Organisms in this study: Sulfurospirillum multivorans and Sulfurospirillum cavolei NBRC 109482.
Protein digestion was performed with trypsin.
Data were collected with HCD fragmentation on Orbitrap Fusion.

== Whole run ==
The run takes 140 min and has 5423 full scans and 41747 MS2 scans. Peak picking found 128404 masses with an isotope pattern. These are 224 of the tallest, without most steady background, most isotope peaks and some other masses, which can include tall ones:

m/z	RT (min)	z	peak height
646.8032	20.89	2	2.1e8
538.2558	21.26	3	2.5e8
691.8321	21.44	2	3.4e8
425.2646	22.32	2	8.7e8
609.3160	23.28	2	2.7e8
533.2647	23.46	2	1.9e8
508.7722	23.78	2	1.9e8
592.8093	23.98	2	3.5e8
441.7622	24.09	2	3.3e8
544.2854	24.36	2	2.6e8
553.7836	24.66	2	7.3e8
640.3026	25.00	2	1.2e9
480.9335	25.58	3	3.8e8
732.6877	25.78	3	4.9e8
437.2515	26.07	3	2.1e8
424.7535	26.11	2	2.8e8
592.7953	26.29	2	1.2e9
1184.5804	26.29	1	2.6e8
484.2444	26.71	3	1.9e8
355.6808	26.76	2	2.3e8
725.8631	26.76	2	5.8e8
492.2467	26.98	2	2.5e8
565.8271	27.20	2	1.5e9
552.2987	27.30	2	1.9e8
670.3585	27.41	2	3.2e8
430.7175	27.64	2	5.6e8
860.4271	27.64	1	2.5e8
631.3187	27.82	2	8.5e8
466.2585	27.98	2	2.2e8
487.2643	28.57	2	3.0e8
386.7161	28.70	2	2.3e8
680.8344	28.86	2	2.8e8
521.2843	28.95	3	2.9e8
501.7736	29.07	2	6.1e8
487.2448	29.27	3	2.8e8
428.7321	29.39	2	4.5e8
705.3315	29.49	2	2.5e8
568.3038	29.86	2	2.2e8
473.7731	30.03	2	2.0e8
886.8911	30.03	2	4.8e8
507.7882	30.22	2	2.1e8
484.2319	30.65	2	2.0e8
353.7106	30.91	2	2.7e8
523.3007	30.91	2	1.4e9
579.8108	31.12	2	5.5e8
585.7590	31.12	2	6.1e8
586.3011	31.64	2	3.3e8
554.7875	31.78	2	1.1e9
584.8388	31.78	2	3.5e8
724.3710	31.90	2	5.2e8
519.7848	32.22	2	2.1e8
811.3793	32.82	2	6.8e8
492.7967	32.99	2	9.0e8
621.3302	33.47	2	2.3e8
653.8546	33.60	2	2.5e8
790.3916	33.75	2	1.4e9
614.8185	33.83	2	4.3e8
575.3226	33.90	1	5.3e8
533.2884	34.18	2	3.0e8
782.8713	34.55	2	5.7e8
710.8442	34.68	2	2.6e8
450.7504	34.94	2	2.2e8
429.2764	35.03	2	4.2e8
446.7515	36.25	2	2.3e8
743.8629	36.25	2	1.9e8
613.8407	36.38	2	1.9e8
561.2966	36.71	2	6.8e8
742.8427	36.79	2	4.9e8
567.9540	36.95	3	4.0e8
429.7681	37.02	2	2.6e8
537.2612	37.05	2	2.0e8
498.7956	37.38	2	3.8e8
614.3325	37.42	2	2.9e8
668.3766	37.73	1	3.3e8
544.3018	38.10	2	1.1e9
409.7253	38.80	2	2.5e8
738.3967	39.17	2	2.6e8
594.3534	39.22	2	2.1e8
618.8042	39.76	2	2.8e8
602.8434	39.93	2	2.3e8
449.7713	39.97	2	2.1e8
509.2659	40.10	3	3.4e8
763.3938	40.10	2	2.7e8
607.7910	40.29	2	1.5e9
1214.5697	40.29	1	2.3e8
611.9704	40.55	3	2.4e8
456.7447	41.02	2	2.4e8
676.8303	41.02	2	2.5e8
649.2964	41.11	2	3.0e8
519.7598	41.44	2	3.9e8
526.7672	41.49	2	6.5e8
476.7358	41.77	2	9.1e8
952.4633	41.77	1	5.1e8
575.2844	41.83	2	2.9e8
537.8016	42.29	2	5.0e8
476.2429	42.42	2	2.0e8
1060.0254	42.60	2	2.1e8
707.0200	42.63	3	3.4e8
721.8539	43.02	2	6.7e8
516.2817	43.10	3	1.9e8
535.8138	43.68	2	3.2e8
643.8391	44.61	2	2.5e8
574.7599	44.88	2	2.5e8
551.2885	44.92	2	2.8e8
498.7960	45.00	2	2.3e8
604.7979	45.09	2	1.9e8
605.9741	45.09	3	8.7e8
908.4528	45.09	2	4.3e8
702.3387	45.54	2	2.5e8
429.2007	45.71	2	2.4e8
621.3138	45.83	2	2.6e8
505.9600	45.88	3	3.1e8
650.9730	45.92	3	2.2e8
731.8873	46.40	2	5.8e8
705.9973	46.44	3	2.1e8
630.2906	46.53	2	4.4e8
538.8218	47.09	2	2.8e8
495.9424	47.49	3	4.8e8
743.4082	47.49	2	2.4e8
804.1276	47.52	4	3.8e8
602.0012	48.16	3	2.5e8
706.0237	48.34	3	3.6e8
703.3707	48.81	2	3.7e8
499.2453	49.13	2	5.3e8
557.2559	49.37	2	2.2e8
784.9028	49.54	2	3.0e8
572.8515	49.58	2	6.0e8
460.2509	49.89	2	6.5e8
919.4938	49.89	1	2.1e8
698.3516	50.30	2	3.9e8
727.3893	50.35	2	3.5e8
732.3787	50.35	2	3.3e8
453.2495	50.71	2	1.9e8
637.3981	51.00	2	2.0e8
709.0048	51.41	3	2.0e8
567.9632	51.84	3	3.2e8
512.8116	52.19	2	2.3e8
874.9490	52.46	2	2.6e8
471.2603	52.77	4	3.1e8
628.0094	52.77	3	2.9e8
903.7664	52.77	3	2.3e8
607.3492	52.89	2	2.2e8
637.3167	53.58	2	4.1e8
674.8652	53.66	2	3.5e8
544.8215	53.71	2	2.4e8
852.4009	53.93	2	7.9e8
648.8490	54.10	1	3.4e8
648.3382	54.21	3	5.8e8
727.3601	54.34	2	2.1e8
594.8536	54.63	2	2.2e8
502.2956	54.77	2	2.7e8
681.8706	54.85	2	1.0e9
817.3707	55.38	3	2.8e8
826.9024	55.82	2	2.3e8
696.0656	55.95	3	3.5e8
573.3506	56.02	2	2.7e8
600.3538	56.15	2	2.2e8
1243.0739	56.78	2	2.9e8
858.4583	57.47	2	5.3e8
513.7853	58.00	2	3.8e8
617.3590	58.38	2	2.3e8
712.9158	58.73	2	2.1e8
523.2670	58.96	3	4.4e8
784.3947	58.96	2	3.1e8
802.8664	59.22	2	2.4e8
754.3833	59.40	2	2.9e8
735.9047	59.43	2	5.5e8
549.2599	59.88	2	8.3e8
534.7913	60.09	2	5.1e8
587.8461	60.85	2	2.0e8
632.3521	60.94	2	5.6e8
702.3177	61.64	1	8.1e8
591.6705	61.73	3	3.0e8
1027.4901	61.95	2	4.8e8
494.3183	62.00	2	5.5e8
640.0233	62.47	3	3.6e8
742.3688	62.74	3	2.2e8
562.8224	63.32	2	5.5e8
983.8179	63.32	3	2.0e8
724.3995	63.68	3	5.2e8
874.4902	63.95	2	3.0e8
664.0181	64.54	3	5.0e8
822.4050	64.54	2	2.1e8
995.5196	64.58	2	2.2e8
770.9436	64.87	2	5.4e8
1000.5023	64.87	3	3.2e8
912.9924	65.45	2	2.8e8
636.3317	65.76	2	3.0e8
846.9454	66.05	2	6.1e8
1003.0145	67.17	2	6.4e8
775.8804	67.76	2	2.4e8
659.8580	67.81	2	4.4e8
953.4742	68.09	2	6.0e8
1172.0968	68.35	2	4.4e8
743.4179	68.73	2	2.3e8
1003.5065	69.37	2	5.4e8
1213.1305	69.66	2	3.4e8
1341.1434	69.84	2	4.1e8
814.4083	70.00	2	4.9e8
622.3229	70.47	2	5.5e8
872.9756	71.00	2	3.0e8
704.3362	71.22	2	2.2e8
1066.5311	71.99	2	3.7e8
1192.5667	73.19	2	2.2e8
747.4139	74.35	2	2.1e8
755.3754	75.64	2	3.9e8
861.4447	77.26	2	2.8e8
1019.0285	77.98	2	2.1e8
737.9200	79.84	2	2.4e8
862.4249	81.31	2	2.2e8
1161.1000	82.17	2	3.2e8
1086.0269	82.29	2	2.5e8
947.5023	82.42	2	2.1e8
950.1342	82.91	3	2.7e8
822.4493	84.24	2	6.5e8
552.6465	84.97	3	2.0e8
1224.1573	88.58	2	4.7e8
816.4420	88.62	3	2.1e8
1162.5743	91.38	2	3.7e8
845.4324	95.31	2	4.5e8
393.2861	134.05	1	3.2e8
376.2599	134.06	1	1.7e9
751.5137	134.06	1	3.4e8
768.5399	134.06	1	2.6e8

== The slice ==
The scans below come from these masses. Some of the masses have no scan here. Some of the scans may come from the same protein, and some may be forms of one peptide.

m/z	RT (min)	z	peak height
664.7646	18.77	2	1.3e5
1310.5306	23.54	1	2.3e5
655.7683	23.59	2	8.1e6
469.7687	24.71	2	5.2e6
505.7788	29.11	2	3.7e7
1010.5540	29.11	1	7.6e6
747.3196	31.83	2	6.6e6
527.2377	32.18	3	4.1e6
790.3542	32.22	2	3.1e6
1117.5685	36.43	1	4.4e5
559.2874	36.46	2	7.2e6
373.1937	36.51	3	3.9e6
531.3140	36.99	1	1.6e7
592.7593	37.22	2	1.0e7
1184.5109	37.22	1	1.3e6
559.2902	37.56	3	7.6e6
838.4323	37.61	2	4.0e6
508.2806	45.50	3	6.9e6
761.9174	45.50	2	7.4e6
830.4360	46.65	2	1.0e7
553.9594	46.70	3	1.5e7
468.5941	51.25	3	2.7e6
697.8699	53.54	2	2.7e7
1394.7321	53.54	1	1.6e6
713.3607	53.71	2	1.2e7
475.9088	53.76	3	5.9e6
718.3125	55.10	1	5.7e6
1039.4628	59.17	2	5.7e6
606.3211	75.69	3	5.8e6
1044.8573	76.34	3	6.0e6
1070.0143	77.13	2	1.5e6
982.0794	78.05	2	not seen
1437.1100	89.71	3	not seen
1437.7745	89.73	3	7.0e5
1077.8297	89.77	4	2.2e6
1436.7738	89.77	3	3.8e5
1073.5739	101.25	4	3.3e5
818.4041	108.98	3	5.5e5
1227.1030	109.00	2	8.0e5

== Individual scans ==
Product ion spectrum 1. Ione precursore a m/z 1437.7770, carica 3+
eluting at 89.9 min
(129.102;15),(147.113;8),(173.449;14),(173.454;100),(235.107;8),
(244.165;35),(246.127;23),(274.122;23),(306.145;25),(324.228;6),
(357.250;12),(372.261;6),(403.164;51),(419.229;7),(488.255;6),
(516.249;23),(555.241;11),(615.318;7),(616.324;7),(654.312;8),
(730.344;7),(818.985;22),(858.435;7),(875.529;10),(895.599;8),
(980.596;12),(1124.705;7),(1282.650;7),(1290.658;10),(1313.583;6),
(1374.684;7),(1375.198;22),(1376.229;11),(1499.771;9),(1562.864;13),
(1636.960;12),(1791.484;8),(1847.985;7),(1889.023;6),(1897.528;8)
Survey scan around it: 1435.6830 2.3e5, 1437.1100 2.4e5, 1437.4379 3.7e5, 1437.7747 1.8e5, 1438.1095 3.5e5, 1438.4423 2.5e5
Labelled peaks: 147.113: y1 +K, 244.165: y2 +P, 372.261: y3 +K, 895.599: y8, 1124.705: y10 +TQ, 1636.960: y15, 818.985: y15 2+, 875.529: y16 2+ +L, 980.596: y18 2+ +PI, 274.122: b2 +C[+57.0215]L, 403.164: b3 +E, 516.249: b4 +I, 615.318: b5 +V, 730.344: b6 +D, 129.102: y1-H2O, 246.127: a2, 488.255: a4, 235.107: internal AY, 324.228: internal LPI, 616.324: b5 isotope
Candidates: {"C[+57.0215]LEIVDLDNIEEDSAYIKDLPILPQSSITQPSILIKPK with an M+3 precursor": "55%", "C[+57.0215]LEIVDLDN[+0.9840]IEEDSAYIKDLPILPQSSITQPSILIKPK with an M+2 precursor": "35%"}
A deamidated peptide is hard to tell from a heavier isotope of the unmodified one.

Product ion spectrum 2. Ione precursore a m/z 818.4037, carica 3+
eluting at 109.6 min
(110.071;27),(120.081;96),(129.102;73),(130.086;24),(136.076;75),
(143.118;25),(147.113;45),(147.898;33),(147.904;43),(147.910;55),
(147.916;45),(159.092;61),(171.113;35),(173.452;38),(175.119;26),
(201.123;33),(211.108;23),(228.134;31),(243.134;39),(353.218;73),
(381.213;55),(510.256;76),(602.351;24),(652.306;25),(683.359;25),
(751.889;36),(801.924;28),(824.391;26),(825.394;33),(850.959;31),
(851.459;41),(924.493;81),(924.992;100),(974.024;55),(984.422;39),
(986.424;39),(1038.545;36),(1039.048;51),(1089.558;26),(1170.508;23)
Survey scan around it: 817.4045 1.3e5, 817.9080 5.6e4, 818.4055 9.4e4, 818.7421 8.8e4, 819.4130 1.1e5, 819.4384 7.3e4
Labelled peaks: 175.119: y1 +R, 652.306: y6, 824.391: y8 +AT, 984.422: y9 +C[+57.0215], 1170.508: y10 +W, 120.081: immonium F, 159.092: immonium W
Candidates: {"VVGLGVIESMLNAWC[+57.0215]ATSFEGGR": "60%"}

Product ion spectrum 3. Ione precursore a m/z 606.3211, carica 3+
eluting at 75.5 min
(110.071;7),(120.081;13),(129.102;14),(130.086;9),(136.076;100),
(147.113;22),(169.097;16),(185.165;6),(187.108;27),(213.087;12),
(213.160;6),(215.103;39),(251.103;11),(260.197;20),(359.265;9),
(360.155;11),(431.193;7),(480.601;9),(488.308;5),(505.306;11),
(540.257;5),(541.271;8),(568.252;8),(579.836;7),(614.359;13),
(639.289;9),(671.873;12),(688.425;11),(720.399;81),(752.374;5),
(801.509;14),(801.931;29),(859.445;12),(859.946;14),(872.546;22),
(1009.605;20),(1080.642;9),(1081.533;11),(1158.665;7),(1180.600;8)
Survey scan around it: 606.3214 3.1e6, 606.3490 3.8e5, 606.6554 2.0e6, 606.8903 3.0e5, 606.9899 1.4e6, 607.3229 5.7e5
Labelled peaks: 147.113: y1 +K, 260.197: y2 +L, 359.265: y3 +V, 488.308: y4 +E, 688.425: y6 +SL, 801.509: y7 +L, 872.546: y8 +A, 1009.605: y9 +H, 505.306: y9 2+, 1080.642: y10 +A, 614.359: y11 2+ +F, 671.873: y12 2+ +D, 720.399: y13 2+ +P, 480.601: y13 3+, 801.931: y14 2+ +Y, 859.445: y15 2+ +D, 215.103: b2 +VD, 129.102: y1-H2O, 130.086: y1-NH3, 360.155: b3-H2O, 187.108: a2, 185.165: internal VL-CO, 213.087: internal PD, 213.160: internal VL, 431.193: internal PDFA, 568.252: internal PDFAH, 639.289: internal PDFAHA, 110.071: immonium H, 120.081: immonium F, 136.076: immonium Y, 859.946: y15 2+ isotope
Candidates: {"VDYPDFAHALSLEVLK": "99%"}

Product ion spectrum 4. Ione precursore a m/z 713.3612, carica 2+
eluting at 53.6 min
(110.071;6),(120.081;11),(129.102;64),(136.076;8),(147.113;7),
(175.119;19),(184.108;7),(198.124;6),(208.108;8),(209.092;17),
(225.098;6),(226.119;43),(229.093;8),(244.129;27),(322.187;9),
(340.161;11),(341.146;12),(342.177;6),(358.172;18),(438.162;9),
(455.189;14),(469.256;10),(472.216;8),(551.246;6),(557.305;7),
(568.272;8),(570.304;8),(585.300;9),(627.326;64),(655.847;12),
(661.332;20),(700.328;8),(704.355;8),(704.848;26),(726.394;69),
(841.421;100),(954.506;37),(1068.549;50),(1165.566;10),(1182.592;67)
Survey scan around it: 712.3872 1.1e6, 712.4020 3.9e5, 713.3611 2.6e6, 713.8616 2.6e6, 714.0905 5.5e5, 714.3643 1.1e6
Labelled peaks: 175.119: y1 +R, 322.187: y2 +F, 469.256: y3 +F, 570.304: y4 +T, 627.326: y5 +G, 726.394: y6 +V, 841.421: y7 +D, 954.506: y8 +L, 1068.549: y9 +N, 1182.592: y10 +N, 655.847: y11 2+ +K, 244.129: b2 +DK, 358.172: b3 +N, 472.216: b4 +N, 585.300: b5 +L, 700.328: b6 +D, 1165.566: y10-NH3, 226.119: b2-H2O, 340.161: b3-H2O, 341.146: b3-NH3, 455.189: b4-NH3, 568.272: b5-NH3, 557.305: a5, 704.355: precursor-H2O 2+, 704.848: precursor-NH3 2+, 229.093: internal NN, 342.177: internal NNL, 120.081: immonium F
Candidates: {"DKNNLDVGTFFR": "99%"}

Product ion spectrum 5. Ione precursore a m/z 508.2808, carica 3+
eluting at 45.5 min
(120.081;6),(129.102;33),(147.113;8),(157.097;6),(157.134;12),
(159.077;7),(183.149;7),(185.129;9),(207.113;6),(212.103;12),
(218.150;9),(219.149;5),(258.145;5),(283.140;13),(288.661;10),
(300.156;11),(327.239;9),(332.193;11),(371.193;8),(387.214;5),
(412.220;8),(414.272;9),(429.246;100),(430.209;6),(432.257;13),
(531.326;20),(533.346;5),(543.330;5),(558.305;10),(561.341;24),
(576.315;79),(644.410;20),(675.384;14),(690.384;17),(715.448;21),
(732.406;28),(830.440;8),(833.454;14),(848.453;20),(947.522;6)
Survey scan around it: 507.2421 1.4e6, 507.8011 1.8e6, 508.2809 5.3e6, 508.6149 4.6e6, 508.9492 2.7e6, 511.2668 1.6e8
Labelled peaks: 147.113: y1 +K, 218.150: y2 +A, 332.193: y3 +N, 429.246: y4 +P, 576.315: y5 +F, 288.661: y5 2+, 675.384: y6 +V, 732.406: y7 +G, 833.454: y8 +T, 327.239: b3 +KVV, 414.272: b4 +S, 561.341: b5 +F, 690.384: b6 +E, 848.453: b8 +TG, 947.522: b9 +V, 129.102: y1-H2O, 412.220: y4-NH3, 543.330: b5-H2O, 387.214: b7-H2O 2+, 830.440: b8-H2O, 533.346: a5, 157.097: internal GV, 159.077: internal TG, 212.103: internal PN, 258.145: internal TGV, 283.140: internal PNA, 430.209: internal FPNA, 120.081: immonium F
Candidates: {"KVVSFETGVFPNAK": "99%"}

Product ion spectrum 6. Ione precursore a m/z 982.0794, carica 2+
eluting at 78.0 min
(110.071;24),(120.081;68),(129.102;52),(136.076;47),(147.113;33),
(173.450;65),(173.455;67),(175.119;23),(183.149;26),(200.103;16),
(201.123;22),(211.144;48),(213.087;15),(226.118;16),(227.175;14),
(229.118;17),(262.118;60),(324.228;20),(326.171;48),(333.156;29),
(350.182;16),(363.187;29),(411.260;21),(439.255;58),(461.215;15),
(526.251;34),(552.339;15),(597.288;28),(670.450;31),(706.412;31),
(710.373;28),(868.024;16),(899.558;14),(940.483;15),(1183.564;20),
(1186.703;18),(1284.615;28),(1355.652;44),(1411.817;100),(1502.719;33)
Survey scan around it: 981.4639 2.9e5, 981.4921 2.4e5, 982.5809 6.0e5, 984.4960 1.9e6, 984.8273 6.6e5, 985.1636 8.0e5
Labelled peaks: 147.113: y1 +K, 670.450: y6, 899.558: y8 +TQ, 1186.703: y11 +SSI, 1411.817: y13 +PQ, 706.412: y13 2+, 868.024: y16 2+ +PIL, 229.118: b2 +DL, 326.171: b3 +P, 439.255: b4 +I, 552.339: b5 +L, 129.102: y1-H2O, 201.123: a2, 411.260: a4, 324.228: internal LPI
Candidates: {"DLPILPQSSITQPSILIK": "90%"}

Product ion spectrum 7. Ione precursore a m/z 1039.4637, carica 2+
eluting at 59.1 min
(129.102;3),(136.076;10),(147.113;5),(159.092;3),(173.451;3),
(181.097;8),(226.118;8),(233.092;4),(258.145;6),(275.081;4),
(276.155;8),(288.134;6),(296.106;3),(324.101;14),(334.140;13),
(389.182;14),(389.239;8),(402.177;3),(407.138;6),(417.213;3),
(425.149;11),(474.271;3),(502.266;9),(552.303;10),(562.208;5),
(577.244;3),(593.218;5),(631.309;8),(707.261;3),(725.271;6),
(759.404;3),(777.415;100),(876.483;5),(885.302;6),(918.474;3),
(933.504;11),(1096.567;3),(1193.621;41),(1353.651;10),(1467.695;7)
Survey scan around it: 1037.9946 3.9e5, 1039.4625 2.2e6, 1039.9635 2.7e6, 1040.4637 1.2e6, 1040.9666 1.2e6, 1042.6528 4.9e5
Labelled peaks: 147.113: y1 +K, 276.155: y2 +E, 389.239: y3 +I, 552.303: y4 +Y, 777.415: y6 +PQ, 876.483: y7 +V, 933.504: y8 +G, 1096.567: y9 +Y, 1193.621: y10 +P, 1353.651: y11 +C[+57.0215], 1467.695: y12 +N, 324.101: b2 +YC[+57.0215], 425.149: b3 +T, 725.271: b5 +WN, 885.302: b6 +C[+57.0215], 129.102: y1-H2O, 258.145: y2-H2O, 759.404: y6-H2O, 407.138: b3-H2O, 593.218: b4-H2O, 707.261: b5-H2O, 296.106: a2, 226.118: internal PQ, 275.081: internal NC[+57.0215], 288.134: internal TW, 389.182: internal PQY, 402.177: internal TWN, 417.213: internal PYGV, 502.266: internal PQYI, 562.208: internal C[+57.0215]TWN, 631.309: internal PQYIE, 136.076: immonium Y, 159.092: immonium W
Candidates: {"YC[+57.0215]TWNC[+57.0215]PYGVPQYIEK": "99%"}

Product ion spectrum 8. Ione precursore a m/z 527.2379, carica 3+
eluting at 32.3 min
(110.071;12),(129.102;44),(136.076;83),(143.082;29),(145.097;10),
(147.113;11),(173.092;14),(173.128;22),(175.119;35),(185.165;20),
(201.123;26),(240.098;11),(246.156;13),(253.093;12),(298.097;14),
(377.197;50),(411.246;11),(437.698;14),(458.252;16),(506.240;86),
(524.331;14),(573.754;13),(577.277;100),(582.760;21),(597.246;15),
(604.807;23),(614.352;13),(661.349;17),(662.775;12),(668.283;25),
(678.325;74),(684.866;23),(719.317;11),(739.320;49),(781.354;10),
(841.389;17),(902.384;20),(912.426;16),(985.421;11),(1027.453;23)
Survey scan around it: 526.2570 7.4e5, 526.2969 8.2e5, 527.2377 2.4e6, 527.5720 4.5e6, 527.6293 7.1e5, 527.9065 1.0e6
Labelled peaks: 175.119: y1 +R, 246.156: y2 +A, 377.197: y3 +M, 506.240: y4 +E, 577.277: y5 +A, 678.325: y6 +T, 841.389: y7 +Y, 912.426: y8 +A, 1027.453: y9 +D, 582.760: y10 2+ +H, 662.775: y11 2+ +C[+57.0215], 719.317: y12 2+ +L, 143.082: b2 +AA, 668.283: b6, 739.320: b7 +A, 902.384: b8 +Y, 573.754: y10-H2O 2+, 985.421: b9-H2O, 145.097: internal TA-CO, 173.092: internal TA, 253.093: internal HD, 298.097: internal C[+57.0215]H, 110.071: immonium H, 136.076: immonium Y
Candidates: {"AALC[+57.0215]HDAYTAEMAR": "99%"}

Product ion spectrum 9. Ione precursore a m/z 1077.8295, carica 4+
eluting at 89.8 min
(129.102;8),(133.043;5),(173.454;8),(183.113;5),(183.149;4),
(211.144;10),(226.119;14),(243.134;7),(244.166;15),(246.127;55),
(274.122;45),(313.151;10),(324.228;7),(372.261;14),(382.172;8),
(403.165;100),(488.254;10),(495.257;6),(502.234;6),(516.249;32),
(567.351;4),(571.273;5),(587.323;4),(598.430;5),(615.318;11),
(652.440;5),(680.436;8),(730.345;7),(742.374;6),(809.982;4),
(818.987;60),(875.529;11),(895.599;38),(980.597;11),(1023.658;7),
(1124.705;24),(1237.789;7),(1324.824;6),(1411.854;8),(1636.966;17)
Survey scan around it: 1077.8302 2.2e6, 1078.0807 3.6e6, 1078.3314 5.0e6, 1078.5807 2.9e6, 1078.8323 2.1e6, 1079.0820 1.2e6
Labelled peaks: 244.166: y2 +PK, 372.261: y3 +K, 598.430: y5 +LI, 895.599: y8 +PSI, 1023.658: y9 +Q, 1124.705: y10 +T, 1237.789: y11 +I, 1324.824: y12 +S, 1411.854: y13 +S, 1636.966: y15 +PQ, 818.987: y15 2+, 875.529: y16 2+ +L, 980.597: y18 2+ +PI, 274.122: b2 +C[+57.0215]L, 403.165: b3 +E, 516.249: b4 +I, 615.318: b5 +V, 730.345: b6 +D, 129.102: y1-H2O, 809.982: y15-H2O 2+, 133.043: a1, 246.127: a2, 488.254: a4, 587.323: a5, 183.149: internal LP-CO, 211.144: internal LP, 226.119: internal PQ, 243.134: internal LE, 313.151: internal PQS, 324.228: internal LPI, 652.440: internal PSILIK
Candidates: {"C[+57.0215]LEIVDLDNIEEDSAYIKDLPILPQSSITQPSILIKPK": "90%"}

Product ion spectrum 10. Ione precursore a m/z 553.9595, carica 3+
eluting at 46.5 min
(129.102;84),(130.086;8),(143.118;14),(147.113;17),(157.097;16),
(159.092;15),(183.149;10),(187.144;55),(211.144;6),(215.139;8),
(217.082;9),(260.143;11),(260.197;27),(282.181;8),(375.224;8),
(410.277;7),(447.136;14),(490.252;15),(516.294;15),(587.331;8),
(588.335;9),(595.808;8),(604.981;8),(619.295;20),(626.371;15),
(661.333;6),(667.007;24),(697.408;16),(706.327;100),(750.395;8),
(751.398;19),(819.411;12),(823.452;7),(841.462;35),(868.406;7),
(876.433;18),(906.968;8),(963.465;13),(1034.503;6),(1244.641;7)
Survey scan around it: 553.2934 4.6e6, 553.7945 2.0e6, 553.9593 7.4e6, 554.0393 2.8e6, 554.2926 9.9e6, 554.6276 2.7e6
Labelled peaks: 147.113: y1 +K, 260.197: y2 +L, 375.224: y3 +D, 490.252: y4 +D, 619.295: y5 +E, 706.327: y6 +S, 819.411: y7 +L, 876.433: y8 +G, 963.465: y9 +S, 1034.503: y10 +A, 1244.641: y12 +PI, 157.097: b2 +GV, 626.371: b6, 697.408: b7 +A, 841.462: b9 +SG, 130.086: y1-NH3, 823.452: b9-H2O, 129.102: a2, 260.143: a3, 183.149: internal PI-CO, 211.144: internal PI, 217.082: internal SE, 282.181: internal PIA, 410.277: internal KPIA, 447.136: internal SEDD
Candidates: {"GVMKPIASGLSEDDLK": "99%"}

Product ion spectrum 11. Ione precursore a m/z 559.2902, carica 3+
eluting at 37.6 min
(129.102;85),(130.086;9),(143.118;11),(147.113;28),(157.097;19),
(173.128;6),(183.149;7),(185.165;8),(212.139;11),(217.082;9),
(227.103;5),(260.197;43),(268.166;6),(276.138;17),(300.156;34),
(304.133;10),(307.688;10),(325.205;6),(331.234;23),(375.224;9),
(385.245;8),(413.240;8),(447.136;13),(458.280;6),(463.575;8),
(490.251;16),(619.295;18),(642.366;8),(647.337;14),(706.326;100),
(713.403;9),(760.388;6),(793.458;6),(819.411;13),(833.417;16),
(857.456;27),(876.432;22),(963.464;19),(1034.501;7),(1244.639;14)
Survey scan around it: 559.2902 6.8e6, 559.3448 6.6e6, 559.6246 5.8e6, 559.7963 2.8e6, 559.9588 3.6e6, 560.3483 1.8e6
Relative to scan 10, the neutral mass is about 15.99 Da heavier. Recurring here: scan 10's y4, y5, y6, y7, y8, y9, y10 and y12. Shifted by that mass: scan 10's b6 to 642.366, b7 to 713.403, b9 to 857.456.
Labelled peaks: 147.113: y1 +K, 260.197: y2 +L, 375.224: y3 +D, 490.251: y4 +D, 619.295: y5 +E, 706.326: y6 +S, 819.411: y7 +L, 876.432: y8 +G, 963.464: y9 +S, 1034.501: y10 +A, 1244.639: y12 +PI, 760.388: y14 2+ +M[+15.9949]K, 157.097: b2 +GV, 304.133: b3 +M[+15.9949], 642.366: b6 +KPI, 713.403: b7 +A, 857.456: b9 +SG, 130.086: y1-NH3, 793.458: b9-CH4SO, 129.102: a2, 276.138: a3, 217.082: internal SE, 447.136: internal SEDD
Candidates: {"GVM[+15.9949]KPIASGLSEDDLK": "99%"}

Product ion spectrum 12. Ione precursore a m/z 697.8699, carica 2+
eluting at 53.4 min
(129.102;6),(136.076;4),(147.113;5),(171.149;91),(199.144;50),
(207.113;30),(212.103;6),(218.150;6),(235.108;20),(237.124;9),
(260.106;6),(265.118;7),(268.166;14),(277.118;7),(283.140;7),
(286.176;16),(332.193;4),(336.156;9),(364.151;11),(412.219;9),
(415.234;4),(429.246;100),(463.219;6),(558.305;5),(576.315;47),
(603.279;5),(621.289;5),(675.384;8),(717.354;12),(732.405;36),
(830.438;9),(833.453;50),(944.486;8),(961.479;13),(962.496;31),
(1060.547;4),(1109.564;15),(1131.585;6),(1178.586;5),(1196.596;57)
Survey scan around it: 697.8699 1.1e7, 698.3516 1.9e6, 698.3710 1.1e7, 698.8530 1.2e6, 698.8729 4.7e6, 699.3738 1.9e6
Relative to scan 5, this peptide measures about 128.10 Da lighter. Recurring here: that scan's y1, y2, y3, y4, y5, y6, y7 and y8. Shifted by that mass: that scan's b3 to 199.144 (b2 here), b4 to 286.176 (b3 here).
Labelled peaks: 147.113: y1 +K, 218.150: y2 +A, 332.193: y3 +N, 429.246: y4 +P, 576.315: y5 +F, 675.384: y6 +V, 732.405: y7 +G, 833.453: y8 +T, 962.496: y9 +E, 1109.564: y10 +F, 1196.596: y11 +S, 199.144: b2 +VV, 286.176: b3 +S, 129.102: y1-H2O, 412.219: y4-NH3, 944.486: y9-H2O, 1178.586: y11-H2O, 268.166: b3-H2O, 415.234: b4-H2O, 171.149: a2, 207.113: internal SF-CO, 212.103: internal PN, 235.108: internal SF, 277.118: internal FE, 283.140: internal PNA, 364.151: internal SFE, 463.219: internal VSFE
Candidates: {"VVSFETGVFPNAK": "99%"}
Likely interfering peptide: TYAVMIGEDIQR/2 at m/z 698.35, with 265.118: b2, 336.156: b3, 717.354: y6, 830.438: y7, 961.479: y8, 1060.547: y9, 1131.585: y10

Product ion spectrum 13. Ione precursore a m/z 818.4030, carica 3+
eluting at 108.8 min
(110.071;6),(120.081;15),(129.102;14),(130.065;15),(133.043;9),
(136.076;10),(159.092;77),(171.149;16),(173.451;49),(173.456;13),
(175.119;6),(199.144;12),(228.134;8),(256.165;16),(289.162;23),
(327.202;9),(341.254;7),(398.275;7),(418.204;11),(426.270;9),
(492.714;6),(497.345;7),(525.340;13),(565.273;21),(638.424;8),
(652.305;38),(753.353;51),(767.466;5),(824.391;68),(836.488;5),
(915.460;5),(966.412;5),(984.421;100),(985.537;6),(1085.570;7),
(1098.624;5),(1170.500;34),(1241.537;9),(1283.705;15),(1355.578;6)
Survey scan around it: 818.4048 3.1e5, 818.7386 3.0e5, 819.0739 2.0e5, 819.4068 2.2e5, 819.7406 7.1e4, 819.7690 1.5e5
Labelled peaks: 175.119: y1 +R, 289.162: y3 +GG, 418.204: y4 +E, 565.273: y5 +F, 652.305: y6 +S, 753.353: y7 +T, 824.391: y8 +A, 984.421: y9 +C[+57.0215], 492.714: y9 2+, 1170.500: y10 +W, 1241.537: y11 +A, 1355.578: y12 +N, 199.144: b2 +VV, 256.165: b3 +G, 426.270: b5 +LG, 525.340: b6 +V, 638.424: b7 +I, 767.466: b8 +E, 985.537: b10 +SM, 1098.624: b11 +L, 1283.705: b13 +NA, 966.412: y9-H2O, 836.488: b9-H2O, 171.149: a2, 398.275: a5, 497.345: a6, 228.134: internal LN, 327.202: internal VGLG, 120.081: immonium F, 133.043: immonium C(cam), 159.092: immonium W
Candidates: {"VVGLGVIESMLNAWC[+57.0215]ATSFEGGR": "99%"}

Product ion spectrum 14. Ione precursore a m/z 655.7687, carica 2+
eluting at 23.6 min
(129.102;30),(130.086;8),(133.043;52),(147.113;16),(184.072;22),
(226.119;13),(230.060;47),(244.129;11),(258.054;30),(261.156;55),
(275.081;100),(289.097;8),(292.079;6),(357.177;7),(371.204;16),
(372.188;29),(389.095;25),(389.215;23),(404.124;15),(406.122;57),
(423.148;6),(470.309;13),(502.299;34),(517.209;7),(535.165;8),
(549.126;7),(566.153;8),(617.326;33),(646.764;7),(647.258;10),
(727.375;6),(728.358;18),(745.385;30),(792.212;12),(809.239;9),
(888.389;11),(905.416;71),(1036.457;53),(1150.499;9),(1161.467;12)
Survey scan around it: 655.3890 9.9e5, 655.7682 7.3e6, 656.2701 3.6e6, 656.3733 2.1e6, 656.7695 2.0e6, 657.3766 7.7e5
Labelled peaks: 147.113: y1 +K, 261.156: y2 +N, 389.215: y3 +Q, 502.299: y4 +L, 617.326: y5 +D, 745.385: y6 +Q, 905.416: y7 +C[+57.0215], 1036.457: y8 +M, 1150.499: y9 +N, 275.081: b2 +C[+57.0215]N, 406.122: b3 +M, 566.153: b4 +C[+57.0215], 809.239: b6 +QD, 129.102: y1-H2O, 130.086: y1-NH3, 244.129: y2-NH3, 371.204: y3-H2O, 372.188: y3-NH3, 727.375: y6-H2O, 728.358: y6-NH3, 888.389: y7-NH3, 258.054: b2-NH3, 389.095: b3-NH3, 549.126: b4-NH3, 792.212: b6-NH3, 133.043: a1, 646.764: precursor-H2O 2+, 647.258: precursor-NH3 2+, 289.097: internal C[+57.0215]Q, 292.079: internal MC[+57.0215], 357.177: internal QDL, 404.124: internal C[+57.0215]QD, 517.209: internal C[+57.0215]QDL, 535.165: internal MC[+57.0215]QD
Candidates: {"C[+57.0215]NMC[+57.0215]QDLQNK": "99%"}

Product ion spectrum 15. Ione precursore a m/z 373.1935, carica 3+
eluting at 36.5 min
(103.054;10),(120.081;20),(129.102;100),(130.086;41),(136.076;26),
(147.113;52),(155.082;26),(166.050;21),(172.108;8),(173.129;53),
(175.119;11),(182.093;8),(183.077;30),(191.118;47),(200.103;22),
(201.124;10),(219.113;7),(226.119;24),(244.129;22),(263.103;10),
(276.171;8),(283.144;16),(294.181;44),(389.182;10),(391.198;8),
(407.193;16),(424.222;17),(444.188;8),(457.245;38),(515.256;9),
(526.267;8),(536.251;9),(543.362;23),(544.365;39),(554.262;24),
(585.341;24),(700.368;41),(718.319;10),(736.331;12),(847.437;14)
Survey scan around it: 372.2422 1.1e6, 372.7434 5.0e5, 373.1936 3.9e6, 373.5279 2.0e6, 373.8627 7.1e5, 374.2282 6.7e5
Labelled peaks: 147.113: y1 +K, 294.181: y2 +F, 457.245: y3 +Y, 585.341: y4 +K, 700.368: y5 +D, 847.437: y6 +F, 424.222: y6 2+, 200.103: b2 +AQ, 129.102: y1-H2O, 130.086: y1-NH3, 276.171: y2-H2O, 515.256: y8-NH3 2+, 182.093: b2-H2O, 183.077: b2-NH3, 172.108: a2, 191.118: internal AF-CO, 219.113: internal AF, 244.129: internal DK, 263.103: internal FD, 391.198: internal FDK, 407.193: internal DKY, 554.262: internal FDKY, 120.081: immonium F, 136.076: immonium Y
Candidates: {"AQAFDKYFK": "99%"}

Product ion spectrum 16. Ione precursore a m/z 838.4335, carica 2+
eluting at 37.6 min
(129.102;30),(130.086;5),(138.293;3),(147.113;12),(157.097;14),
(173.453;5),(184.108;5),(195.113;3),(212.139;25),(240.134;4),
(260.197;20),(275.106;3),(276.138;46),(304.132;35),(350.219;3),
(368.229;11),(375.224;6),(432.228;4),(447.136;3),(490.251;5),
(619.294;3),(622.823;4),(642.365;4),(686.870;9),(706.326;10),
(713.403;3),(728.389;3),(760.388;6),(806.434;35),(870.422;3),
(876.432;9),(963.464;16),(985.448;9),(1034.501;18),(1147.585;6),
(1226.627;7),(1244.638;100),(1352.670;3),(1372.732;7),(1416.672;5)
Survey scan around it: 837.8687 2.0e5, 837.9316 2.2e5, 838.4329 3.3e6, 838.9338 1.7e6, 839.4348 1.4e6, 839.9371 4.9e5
Same neutral mass as scan 11, in a different charge state and at about the same time. The peaks in common include scan 11's y4, y5, y6, y8, y9, y10, y12 and y14 2+.
Labelled peaks: 147.113: y1 +K, 260.197: y2 +L, 375.224: y3 +D, 490.251: y4 +D, 619.294: y5 +E, 706.326: y6 +S, 876.432: y8 +GL, 963.464: y9 +S, 1034.501: y10 +A, 1147.585: y11 +I, 1244.638: y12 +P, 622.823: y12 2+, 1372.732: y13 +K, 686.870: y13 2+, 760.388: y14 2+ +M[+15.9949], 157.097: b2 +GV, 304.132: b3 +M[+15.9949], 432.228: b4 +K, 642.365: b6 +PI, 713.403: b7 +A, 1416.672: b14, 130.086: y1-NH3, 1226.627: y12-H2O, 728.389: y14-CH4SO 2+, 240.134: b3-CH4SO, 368.229: b4-CH4SO, 1352.670: b14-CH4SO, 129.102: a2, 276.138: a3, 806.434: precursor-CH4SO 2+, 447.136: internal SEDD
Candidates: {"GVM[+15.9949]KPIASGLSEDDLK": "99%"}

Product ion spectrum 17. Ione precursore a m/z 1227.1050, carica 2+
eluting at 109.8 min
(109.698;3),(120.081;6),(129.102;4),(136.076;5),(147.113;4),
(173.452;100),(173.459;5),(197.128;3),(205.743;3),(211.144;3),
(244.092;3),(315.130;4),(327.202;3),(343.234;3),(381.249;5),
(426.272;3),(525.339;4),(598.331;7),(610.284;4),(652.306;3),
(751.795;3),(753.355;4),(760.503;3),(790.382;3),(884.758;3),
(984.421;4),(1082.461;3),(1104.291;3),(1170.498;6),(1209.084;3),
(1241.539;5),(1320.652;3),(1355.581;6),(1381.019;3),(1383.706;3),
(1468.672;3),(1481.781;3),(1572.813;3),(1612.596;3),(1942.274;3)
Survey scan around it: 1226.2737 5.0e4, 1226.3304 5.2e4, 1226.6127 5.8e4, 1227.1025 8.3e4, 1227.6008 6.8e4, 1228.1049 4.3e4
Same neutral mass as scan 13, in a different charge state. Recurring here: that scan's b5, b6, y6, y7, y9, y10, y11 and y12.
Labelled peaks: 652.306: y6, 753.355: y7 +T, 984.421: y9 +C[+57.0215]A, 1170.498: y10 +W, 1241.539: y11 +A, 1355.581: y12 +N, 1468.672: y13 +L, 426.272: b5, 525.339: b6 +V, 120.081: immonium F
Candidates: {"VVGLGVIESMLNAWC[+57.0215]ATSFEGGR": "90%"}

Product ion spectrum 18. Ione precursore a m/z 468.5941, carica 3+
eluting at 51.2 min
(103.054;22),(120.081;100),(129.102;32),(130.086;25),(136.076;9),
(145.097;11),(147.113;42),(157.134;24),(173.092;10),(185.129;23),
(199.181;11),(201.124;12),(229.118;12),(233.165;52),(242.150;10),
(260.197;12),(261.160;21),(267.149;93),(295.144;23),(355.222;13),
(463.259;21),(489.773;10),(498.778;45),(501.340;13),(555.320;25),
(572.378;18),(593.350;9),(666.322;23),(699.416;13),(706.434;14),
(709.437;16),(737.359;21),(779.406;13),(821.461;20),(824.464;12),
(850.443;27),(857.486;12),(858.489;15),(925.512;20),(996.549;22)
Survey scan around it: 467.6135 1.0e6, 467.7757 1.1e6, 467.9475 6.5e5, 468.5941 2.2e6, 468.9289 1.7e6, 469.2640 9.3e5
Labelled peaks: 147.113: y1 +K, 260.197: y2 +I, 501.340: y5 +GIA, 572.378: y6 +A, 709.437: y7 +H, 355.222: y7 2+, 824.464: y8 +D, 925.512: y9 +T, 463.259: y9 2+, 996.549: y10 +A, 498.778: y10 2+, 555.320: y11 2+ +I, 295.144: b2 +FF, 129.102: y1-H2O, 130.086: y1-NH3, 489.773: y10-H2O 2+, 267.149: a2, 145.097: internal AT-CO, 157.134: internal IA-CO, 173.092: internal AT, 185.129: internal IA, 233.165: internal FI-CO, 242.150: internal AGI, 261.160: internal FI, 120.081: immonium F
Candidates: {"FFIATDHAGIAIK": "99%"}

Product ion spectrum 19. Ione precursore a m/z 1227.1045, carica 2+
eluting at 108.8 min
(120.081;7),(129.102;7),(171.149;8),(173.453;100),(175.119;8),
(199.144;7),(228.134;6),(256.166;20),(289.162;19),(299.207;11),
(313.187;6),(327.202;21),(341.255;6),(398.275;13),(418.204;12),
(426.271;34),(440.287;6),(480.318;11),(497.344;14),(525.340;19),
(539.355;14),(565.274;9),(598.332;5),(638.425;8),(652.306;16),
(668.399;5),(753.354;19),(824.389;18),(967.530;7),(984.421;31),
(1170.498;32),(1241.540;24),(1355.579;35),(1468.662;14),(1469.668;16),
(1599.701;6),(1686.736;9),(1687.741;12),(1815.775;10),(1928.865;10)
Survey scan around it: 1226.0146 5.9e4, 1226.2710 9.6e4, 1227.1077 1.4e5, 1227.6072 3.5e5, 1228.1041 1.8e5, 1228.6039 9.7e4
The same precursor as scan 17. Recurring here: scan 17's b6, y6, y7, y9, y10, y11, y12 and y13.
Labelled peaks: 175.119: y1 +R, 289.162: y3 +GG, 418.204: y4 +E, 565.274: y5 +F, 652.306: y6 +S, 753.354: y7 +T, 824.389: y8 +A, 984.421: y9 +C[+57.0215], 1170.498: y10 +W, 1241.540: y11 +A, 1355.579: y12 +N, 1468.662: y13 +L, 1599.701: y14 +M, 1686.736: y15 +S, 1815.775: y16 +E, 1928.865: y17 +I, 199.144: b2 +VV, 256.166: b3 +G, 426.271: b5 +LG, 525.340: b6 +V, 638.425: b7 +I, 967.530: b10-H2O, 171.149: a2, 398.275: a5, 497.344: a6, 228.134: internal LN, 327.202: internal VGLG, 120.081: immonium F, 1469.668: y13 isotope, 1687.741: y15 isotope
Candidates: {"VVGLGVIESMLNAWC[+57.0215]ATSFEGGR": "99%"}

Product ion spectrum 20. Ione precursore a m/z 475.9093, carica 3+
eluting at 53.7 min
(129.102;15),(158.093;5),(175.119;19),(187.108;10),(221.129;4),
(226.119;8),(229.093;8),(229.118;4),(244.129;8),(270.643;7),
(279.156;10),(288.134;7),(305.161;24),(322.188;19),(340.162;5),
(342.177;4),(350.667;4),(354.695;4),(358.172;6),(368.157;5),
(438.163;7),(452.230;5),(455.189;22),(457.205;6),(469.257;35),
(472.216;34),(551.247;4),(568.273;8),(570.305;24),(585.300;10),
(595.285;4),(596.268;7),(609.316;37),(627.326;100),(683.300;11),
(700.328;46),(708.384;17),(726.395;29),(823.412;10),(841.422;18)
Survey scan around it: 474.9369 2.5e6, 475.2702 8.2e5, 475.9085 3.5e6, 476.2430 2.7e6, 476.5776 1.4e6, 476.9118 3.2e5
The same neutral mass as scan 4, in a different charge state and at about the same time. Recurring here: that scan's b6, y1, y2, y3, y4, y5, y6 and y7.
Labelled peaks: 175.119: y1 +R, 322.188: y2 +F, 469.257: y3 +F, 570.305: y4 +T, 627.326: y5 +G, 726.395: y6 +V, 841.422: y7 +D, 244.129: b2 +DK, 358.172: b3 +N, 472.216: b4 +N, 585.300: b5 +L, 700.328: b6 +D, 350.667: b6 2+, 158.093: y1-NH3, 305.161: y2-NH3, 452.230: y3-NH3, 609.316: y5-H2O, 708.384: y6-H2O, 354.695: y6-H2O 2+, 823.412: y7-H2O, 226.119: b2-H2O, 340.162: b3-H2O, 455.189: b4-NH3, 568.273: b5-NH3, 683.300: b6-NH3, 229.093: internal NN, 229.118: internal LD, 342.177: internal NNL, 457.205: internal NNLD
Candidates: {"DKNNLDVGTFFR": "98%"}

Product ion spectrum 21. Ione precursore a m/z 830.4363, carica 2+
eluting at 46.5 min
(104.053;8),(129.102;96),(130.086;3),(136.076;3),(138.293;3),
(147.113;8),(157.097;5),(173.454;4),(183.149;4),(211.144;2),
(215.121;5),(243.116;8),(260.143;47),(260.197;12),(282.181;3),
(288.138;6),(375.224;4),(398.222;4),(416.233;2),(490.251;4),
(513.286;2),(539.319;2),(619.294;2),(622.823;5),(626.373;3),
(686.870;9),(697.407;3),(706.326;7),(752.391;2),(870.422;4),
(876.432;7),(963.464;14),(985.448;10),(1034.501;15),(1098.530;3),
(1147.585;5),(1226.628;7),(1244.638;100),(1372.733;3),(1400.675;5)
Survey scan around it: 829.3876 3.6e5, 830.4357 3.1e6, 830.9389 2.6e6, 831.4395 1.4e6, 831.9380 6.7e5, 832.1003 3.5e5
The same neutral mass as scan 10, in a different charge state and at about the same time. Recurring here: that scan's y3, y4, y5, y6, y8, y9, y10 and y12.
Labelled peaks: 147.113: y1 +K, 260.197: y2 +L, 375.224: y3 +D, 490.251: y4 +D, 619.294: y5 +E, 706.326: y6 +S, 876.432: y8 +GL, 963.464: y9 +S, 1034.501: y10 +A, 1147.585: y11 +I, 1244.638: y12 +P, 622.823: y12 2+, 1372.733: y13 +K, 686.870: y13 2+, 752.391: y14 2+ +M, 157.097: b2 +GV, 288.138: b3 +M, 416.233: b4 +K, 513.286: b5 +P, 626.373: b6 +I, 697.407: b7 +A, 1400.675: b14, 130.086: y1-NH3, 1226.628: y12-H2O, 398.222: b4-H2O, 129.102: a2, 260.143: a3, 183.149: internal PI-CO, 211.144: internal PI, 282.181: internal PIA, 539.319: internal PIASGL, 104.053: immonium M
Candidates: {"GVMKPIASGLSEDDLK": "99%"}

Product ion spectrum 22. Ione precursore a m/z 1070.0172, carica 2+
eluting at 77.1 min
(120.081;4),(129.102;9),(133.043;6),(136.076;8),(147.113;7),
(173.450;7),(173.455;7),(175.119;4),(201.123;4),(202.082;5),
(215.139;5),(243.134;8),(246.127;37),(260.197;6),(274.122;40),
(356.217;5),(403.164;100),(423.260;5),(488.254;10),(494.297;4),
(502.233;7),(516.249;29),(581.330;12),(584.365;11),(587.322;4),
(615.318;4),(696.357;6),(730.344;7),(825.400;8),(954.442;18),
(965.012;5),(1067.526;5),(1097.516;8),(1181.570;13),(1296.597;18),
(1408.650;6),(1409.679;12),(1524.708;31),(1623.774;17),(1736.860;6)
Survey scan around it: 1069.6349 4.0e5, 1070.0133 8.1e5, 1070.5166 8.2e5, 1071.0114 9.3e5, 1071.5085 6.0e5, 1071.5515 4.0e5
Relative to scan 9, the neutral mass is about 2169.27 Da lighter. Shared peaks include scan 9's b2, b3, b4, b5 and b6.
Labelled peaks: 147.113: y1 +K, 260.197: y2 +I, 423.260: y3 +Y, 494.297: y4 +A, 581.330: y5 +S, 696.357: y6 +D, 825.400: y7 +E, 954.442: y8 +E, 1067.526: y9 +I, 1181.570: y10 +N, 1296.597: y11 +D, 1409.679: y12 +L, 1524.708: y13 +D, 1623.774: y14 +V, 1736.860: y15 +I, 274.122: b2 +C[+57.0215]L, 403.164: b3 +E, 516.249: b4 +I, 615.318: b5 +V, 730.344: b6 +D, 129.102: y1-H2O, 133.043: a1, 246.127: a2, 488.254: a4, 587.322: a5, 215.139: internal LE-CO, 243.134: internal LE, 356.217: internal LEI, 136.076: immonium Y
Candidates: {"C[+57.0215]LEIVDLDNIEEDSAYIK": "99%"}

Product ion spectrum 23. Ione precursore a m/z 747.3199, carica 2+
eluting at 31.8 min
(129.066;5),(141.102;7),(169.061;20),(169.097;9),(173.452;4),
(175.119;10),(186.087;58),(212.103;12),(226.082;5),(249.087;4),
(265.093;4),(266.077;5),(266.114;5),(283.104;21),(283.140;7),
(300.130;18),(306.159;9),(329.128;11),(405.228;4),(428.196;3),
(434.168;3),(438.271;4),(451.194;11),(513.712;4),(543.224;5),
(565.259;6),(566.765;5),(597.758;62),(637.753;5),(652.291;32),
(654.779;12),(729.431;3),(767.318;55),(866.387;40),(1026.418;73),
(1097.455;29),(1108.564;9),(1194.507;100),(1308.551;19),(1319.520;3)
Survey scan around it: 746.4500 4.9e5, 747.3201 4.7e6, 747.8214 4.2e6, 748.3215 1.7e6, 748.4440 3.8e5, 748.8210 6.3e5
Labelled peaks: 175.119: y1 +R, 306.159: y2 +M, 405.228: y3 +V, 565.259: y4 +C[+57.0215], 652.291: y5 +S, 767.318: y6 +D, 866.387: y7 +V, 1026.418: y8 +C[+57.0215], 513.712: y8 2+, 1097.455: y9 +A, 1194.507: y10 +P, 597.758: y10 2+, 1308.551: y11 +N, 654.779: y11 2+, 186.087: b2 +GQ, 300.130: b3 +N, 1319.520: b12, 169.061: b2-NH3, 283.104: b3-NH3, 451.194: b5-NH3, 141.102: internal PA-CO, 169.097: internal PA, 212.103: internal NP, 283.140: internal NPA, 329.128: internal PAC[+57.0215], 428.196: internal PAC[+57.0215]V, 543.224: internal PAC[+57.0215]VD
Candidates: {"GQNPAC[+57.0215]VDSC[+57.0215]VMR": "99%"}

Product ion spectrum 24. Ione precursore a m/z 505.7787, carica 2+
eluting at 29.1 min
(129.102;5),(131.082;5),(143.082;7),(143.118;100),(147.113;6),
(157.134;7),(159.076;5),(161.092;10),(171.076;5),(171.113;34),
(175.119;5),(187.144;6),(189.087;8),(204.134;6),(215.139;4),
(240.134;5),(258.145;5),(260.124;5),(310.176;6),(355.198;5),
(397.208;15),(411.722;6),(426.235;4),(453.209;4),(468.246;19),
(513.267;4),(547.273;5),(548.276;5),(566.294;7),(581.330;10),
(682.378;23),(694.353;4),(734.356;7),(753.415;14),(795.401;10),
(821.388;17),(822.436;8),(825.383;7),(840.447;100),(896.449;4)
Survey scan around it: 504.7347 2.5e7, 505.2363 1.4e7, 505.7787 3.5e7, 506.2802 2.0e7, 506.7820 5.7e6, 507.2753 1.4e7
Labelled peaks: 147.113: y1 +K, 310.176: y2 +Y, 397.208: y3 +S, 468.246: y4 +A, 581.330: y5 +I, 682.378: y6 +T, 753.415: y7 +A, 840.447: y8 +S, 171.113: b2 +AV, 258.145: b3 +S, 129.102: y1-H2O, 822.436: y8-H2O, 411.722: y8-H2O 2+, 240.134: b3-H2O, 143.118: a2, 131.082: internal SA-CO, 159.076: internal SA, 187.144: internal TI-CO, 215.139: internal TI, 260.124: internal SAT
Candidates: {"AVSATIASYK": "99%"}

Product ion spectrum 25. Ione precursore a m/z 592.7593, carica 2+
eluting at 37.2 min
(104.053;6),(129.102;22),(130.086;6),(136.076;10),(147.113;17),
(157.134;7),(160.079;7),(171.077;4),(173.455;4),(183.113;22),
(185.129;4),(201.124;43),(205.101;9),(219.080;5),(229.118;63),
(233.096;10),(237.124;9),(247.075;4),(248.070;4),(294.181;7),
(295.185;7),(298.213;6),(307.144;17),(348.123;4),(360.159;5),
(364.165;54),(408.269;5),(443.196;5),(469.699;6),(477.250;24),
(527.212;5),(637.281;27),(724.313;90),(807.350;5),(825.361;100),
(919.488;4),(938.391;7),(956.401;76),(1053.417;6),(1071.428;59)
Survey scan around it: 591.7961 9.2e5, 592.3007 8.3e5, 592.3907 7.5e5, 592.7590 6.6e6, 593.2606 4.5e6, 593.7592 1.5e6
Labelled peaks: 147.113: y1 +K, 307.144: y2 +C[+57.0215], 364.165: y3 +G, 477.250: y4 +I, 637.281: y5 +C[+57.0215], 724.313: y6 +S, 825.361: y7 +T, 956.401: y8 +M, 1071.428: y9 +D, 229.118: b2 +LD, 360.159: b3 +M, 129.102: y1-H2O, 130.086: y1-NH3, 807.350: y7-H2O, 938.391: y8-H2O, 469.699: y8-H2O 2+, 1053.417: y9-H2O, 527.212: y9-H2O 2+, 443.196: b4-H2O, 201.124: a2, 205.101: internal MT-CO, 219.080: internal DM-CO, 233.096: internal MT, 247.075: internal DM, 248.070: internal SC[+57.0215], 348.123: internal DMT, 104.053: immonium M
Candidates: {"LDMTSC[+57.0215]IGC[+57.0215]K": "99%"}

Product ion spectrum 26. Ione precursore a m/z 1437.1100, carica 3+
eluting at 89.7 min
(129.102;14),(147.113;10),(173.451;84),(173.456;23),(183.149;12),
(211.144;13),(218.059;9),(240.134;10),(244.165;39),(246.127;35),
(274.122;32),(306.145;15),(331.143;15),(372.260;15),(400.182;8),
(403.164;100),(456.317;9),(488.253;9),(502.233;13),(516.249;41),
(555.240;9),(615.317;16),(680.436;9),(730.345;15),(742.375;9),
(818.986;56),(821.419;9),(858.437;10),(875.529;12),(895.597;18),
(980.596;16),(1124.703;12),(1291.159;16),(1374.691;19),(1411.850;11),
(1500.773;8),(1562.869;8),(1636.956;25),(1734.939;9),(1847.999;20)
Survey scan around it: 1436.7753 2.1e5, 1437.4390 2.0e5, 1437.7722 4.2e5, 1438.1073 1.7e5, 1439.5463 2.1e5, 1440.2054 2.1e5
Labelled peaks: 147.113: y1 +K, 244.165: y2 +P, 372.260: y3 +K, 895.597: y8, 1124.703: y10 +TQ, 1411.850: y13 +SSI, 1636.956: y15 +PQ, 818.986: y15 2+, 875.529: y16 2+ +L, 980.596: y18 2+ +PI, 274.122: b2 +C[+57.0215]L, 403.164: b3 +E, 516.249: b4 +I, 615.317: b5 +V, 730.345: b6 +D, 129.102: y1-H2O, 246.127: a2, 488.253: a4, 183.149: internal LP-CO, 211.144: internal LP, 400.182: internal PQSS
Candidates: {"C[+57.0215]LEIVDLDNIEEDSAYIKDLPILPQSSITQPSILIKPK with an M+1 precursor": "80%", "C[+57.0215]LEIVDLDN[+0.9840]IEEDSAYIKDLPILPQSSITQPSILIKPK": "10%"}
A deamidated peptide is hard to tell from a heavier isotope of the unmodified one.

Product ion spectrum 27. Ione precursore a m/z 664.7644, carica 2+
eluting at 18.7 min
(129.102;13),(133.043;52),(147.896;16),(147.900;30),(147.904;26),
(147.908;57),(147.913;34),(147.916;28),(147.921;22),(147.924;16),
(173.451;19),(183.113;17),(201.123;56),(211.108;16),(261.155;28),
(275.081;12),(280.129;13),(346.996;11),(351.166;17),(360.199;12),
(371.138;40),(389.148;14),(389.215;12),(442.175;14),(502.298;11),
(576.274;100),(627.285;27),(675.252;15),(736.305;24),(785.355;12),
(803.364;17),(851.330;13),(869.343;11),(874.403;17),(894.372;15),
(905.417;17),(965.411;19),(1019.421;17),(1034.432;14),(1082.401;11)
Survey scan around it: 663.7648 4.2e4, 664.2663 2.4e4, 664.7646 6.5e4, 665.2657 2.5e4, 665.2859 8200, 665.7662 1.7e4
Labelled peaks: 261.155: y2 +NK, 389.215: y3 +Q, 502.298: y4 +L, 905.417: y7 +C[+57.0215]QD, 275.081: b2 +C[+57.0215]N, 129.102: y1-H2O, 1034.432: y8-H2O, 133.043: a1
Candidates: {"C[+57.0215]NM[+15.9949]C[+57.0215]QDLQNK with an M+2 precursor": "65%"}

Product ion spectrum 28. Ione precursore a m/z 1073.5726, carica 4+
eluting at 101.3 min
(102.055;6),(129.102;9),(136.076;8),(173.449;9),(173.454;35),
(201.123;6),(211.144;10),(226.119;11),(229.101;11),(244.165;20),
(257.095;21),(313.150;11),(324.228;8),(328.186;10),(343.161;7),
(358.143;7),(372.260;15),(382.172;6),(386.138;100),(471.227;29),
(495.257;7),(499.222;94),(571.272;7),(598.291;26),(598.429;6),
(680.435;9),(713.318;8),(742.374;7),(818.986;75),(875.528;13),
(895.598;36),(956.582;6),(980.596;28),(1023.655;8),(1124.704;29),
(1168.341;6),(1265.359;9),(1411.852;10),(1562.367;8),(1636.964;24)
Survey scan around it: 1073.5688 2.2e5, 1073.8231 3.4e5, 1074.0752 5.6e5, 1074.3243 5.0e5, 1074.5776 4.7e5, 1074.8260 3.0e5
Labelled peaks: 244.165: y2 +PK, 372.260: y3 +K, 598.429: y5 +LI, 895.598: y8 +PSI, 1023.655: y9 +Q, 1124.704: y10 +T, 1411.852: y13 +SSI, 1636.964: y15 +PQ, 818.986: y15 2+, 875.528: y16 2+ +L, 980.596: y18 2+ +PI, 1562.367: y28 2+, 257.095: b2 +C[+39.9949]L, 386.138: b3 +E, 499.222: b4 +I, 598.291: b5 +V, 713.318: b6 +D, 129.102: y1-H2O, 229.101: a2, 358.143: a3, 471.227: a4, 201.123: internal SI, 211.144: internal LP, 226.119: internal PQ, 313.150: internal PQS, 324.228: internal LPI, 328.186: internal IVD, 343.161: internal LDN, 102.055: immonium E, 136.076: immonium Y
Candidates: {"C[+39.9949]LEIVDLDNIEEDSAYIKDLPILPQSSITQPSILIKPK": "40%"}

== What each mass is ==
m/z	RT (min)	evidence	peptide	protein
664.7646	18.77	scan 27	C[+57.0215]NM[+15.9949]C[+57.0215]QDLQNK with an M+2 precursor (uncertain)	Molybdopterin oxidoreductase, chain B (A0AA86AIZ3), if the peptide is right
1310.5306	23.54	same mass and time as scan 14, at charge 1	C[+57.0215]NMC[+57.0215]QDLQNK	Molybdopterin oxidoreductase, chain B (A0AA86AIZ3)
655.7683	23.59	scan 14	C[+57.0215]NMC[+57.0215]QDLQNK	Molybdopterin oxidoreductase, chain B (A0AA86AIZ3)
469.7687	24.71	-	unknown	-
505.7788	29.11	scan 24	AVSATIASYK	Cytochrome c-like protein (A0AA86AN09)
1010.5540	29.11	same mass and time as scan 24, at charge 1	AVSATIASYK	Cytochrome c-like protein (A0AA86AN09)
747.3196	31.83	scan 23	GQNPAC[+57.0215]VDSC[+57.0215]VMR	Molybdopterin oxidoreductase, chain B (A0AA86AIZ3)
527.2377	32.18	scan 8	AALC[+57.0215]HDAYTAEMAR	rpiB
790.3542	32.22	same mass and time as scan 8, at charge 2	AALC[+57.0215]HDAYTAEMAR	rpiB
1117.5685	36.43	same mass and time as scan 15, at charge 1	AQAFDKYFK	Molybdopterin oxidoreductase, chain B (A0AA86AIZ3)
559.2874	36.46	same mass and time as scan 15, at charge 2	AQAFDKYFK	Molybdopterin oxidoreductase, chain B (A0AA86AIZ3)
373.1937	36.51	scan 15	AQAFDKYFK	Molybdopterin oxidoreductase, chain B (A0AA86AIZ3)
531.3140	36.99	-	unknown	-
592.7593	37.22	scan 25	LDMTSC[+57.0215]IGC[+57.0215]K	Molybdopterin oxidoreductase, chain B (A0AA86AIZ3)
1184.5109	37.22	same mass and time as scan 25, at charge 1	LDMTSC[+57.0215]IGC[+57.0215]K	Molybdopterin oxidoreductase, chain B (A0AA86AIZ3)
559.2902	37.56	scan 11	GVM[+15.9949]KPIASGLSEDDLK	Cytochrome c-like protein (A0AA86AN09)
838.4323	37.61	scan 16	GVM[+15.9949]KPIASGLSEDDLK	Cytochrome c-like protein (A0AA86AN09)
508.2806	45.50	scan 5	KVVSFETGVFPNAK	Molybdopterin oxidoreductase, chain B (A0AA86AIZ3)
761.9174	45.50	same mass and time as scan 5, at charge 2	KVVSFETGVFPNAK	Molybdopterin oxidoreductase, chain B (A0AA86AIZ3)
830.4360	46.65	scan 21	GVMKPIASGLSEDDLK	Cytochrome c-like protein (A0AA86AN09)
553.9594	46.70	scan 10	GVMKPIASGLSEDDLK	Cytochrome c-like protein (A0AA86AN09)
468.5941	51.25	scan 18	FFIATDHAGIAIK	rpiB
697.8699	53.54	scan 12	VVSFETGVFPNAK	Molybdopterin oxidoreductase, chain B (A0AA86AIZ3)
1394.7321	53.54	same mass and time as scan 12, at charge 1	VVSFETGVFPNAK	Molybdopterin oxidoreductase, chain B (A0AA86AIZ3)
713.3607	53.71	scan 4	DKNNLDVGTFFR	Molybdopterin oxidoreductase, chain B (A0AA86AIZ3)
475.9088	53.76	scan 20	DKNNLDVGTFFR	Molybdopterin oxidoreductase, chain B (A0AA86AIZ3)
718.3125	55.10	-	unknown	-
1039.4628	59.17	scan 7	YC[+57.0215]TWNC[+57.0215]PYGVPQYIEK	Molybdopterin oxidoreductase, chain B (A0AA86AIZ3)
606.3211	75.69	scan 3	VDYPDFAHALSLEVLK	rpiB
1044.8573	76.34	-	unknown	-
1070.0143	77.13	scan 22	C[+57.0215]LEIVDLDNIEEDSAYIK	Molybdopterin oxidoreductase, chain B (A0AA86AIZ3)
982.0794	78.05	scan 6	DLPILPQSSITQPSILIK	Molybdopterin oxidoreductase, chain B (A0AA86AIZ3)
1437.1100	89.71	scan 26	C[+57.0215]LEIVDLDNIEEDSAYIKDLPILPQSSITQPSILIKPK with an M+1 precursor (uncertain)	Molybdopterin oxidoreductase, chain B (A0AA86AIZ3)
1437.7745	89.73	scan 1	C[+57.0215]LEIVDLDNIEEDSAYIKDLPILPQSSITQPSILIKPK with an M+3 precursor (uncertain)	Molybdopterin oxidoreductase, chain B (A0AA86AIZ3)
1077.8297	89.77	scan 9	C[+57.0215]LEIVDLDNIEEDSAYIKDLPILPQSSITQPSILIKPK	Molybdopterin oxidoreductase, chain B (A0AA86AIZ3)
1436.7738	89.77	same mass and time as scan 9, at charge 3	C[+57.0215]LEIVDLDNIEEDSAYIKDLPILPQSSITQPSILIKPK	Molybdopterin oxidoreductase, chain B (A0AA86AIZ3)
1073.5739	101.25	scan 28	C[+39.9949]LEIVDLDNIEEDSAYIKDLPILPQSSITQPSILIKPK (only a guess)	Molybdopterin oxidoreductase, chain B (A0AA86AIZ3), if the peptide is right
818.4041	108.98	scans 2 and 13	VVGLGVIESMLNAWC[+57.0215]ATSFEGGR	rpiB
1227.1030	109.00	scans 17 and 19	VVGLGVIESMLNAWC[+57.0215]ATSFEGGR	rpiB

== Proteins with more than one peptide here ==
- Scans 1, 4, 5, 6, 7, 9, 12, 14, 15, 20, 22, 23, 25 and 26: 11 peptides of Molybdopterin oxidoreductase, chain B (SMUL_0273, A0AA86AIZ3). These scans cover residues 8-17, 25-50, 95-110 and 117-186 of its 190 residues. Scans 27 and 28 may belong here too.
- Scans 3, 8, 13, 17, 18 and 19: 4 peptides of Ribose 5-phosphate isomerase B (rpiB, A0AA86AKQ8). These scans cover residues 3-15, 40-55, 83-96 and 110-132 of its 142 residues. Scan 2 may belong here too.
- Scans 10, 11, 16, 21 and 24: 2 peptides of Cytochrome c-like protein (SMUL_2501, A0AA86AN09). These scans cover residues 130-155 of its 155 residues.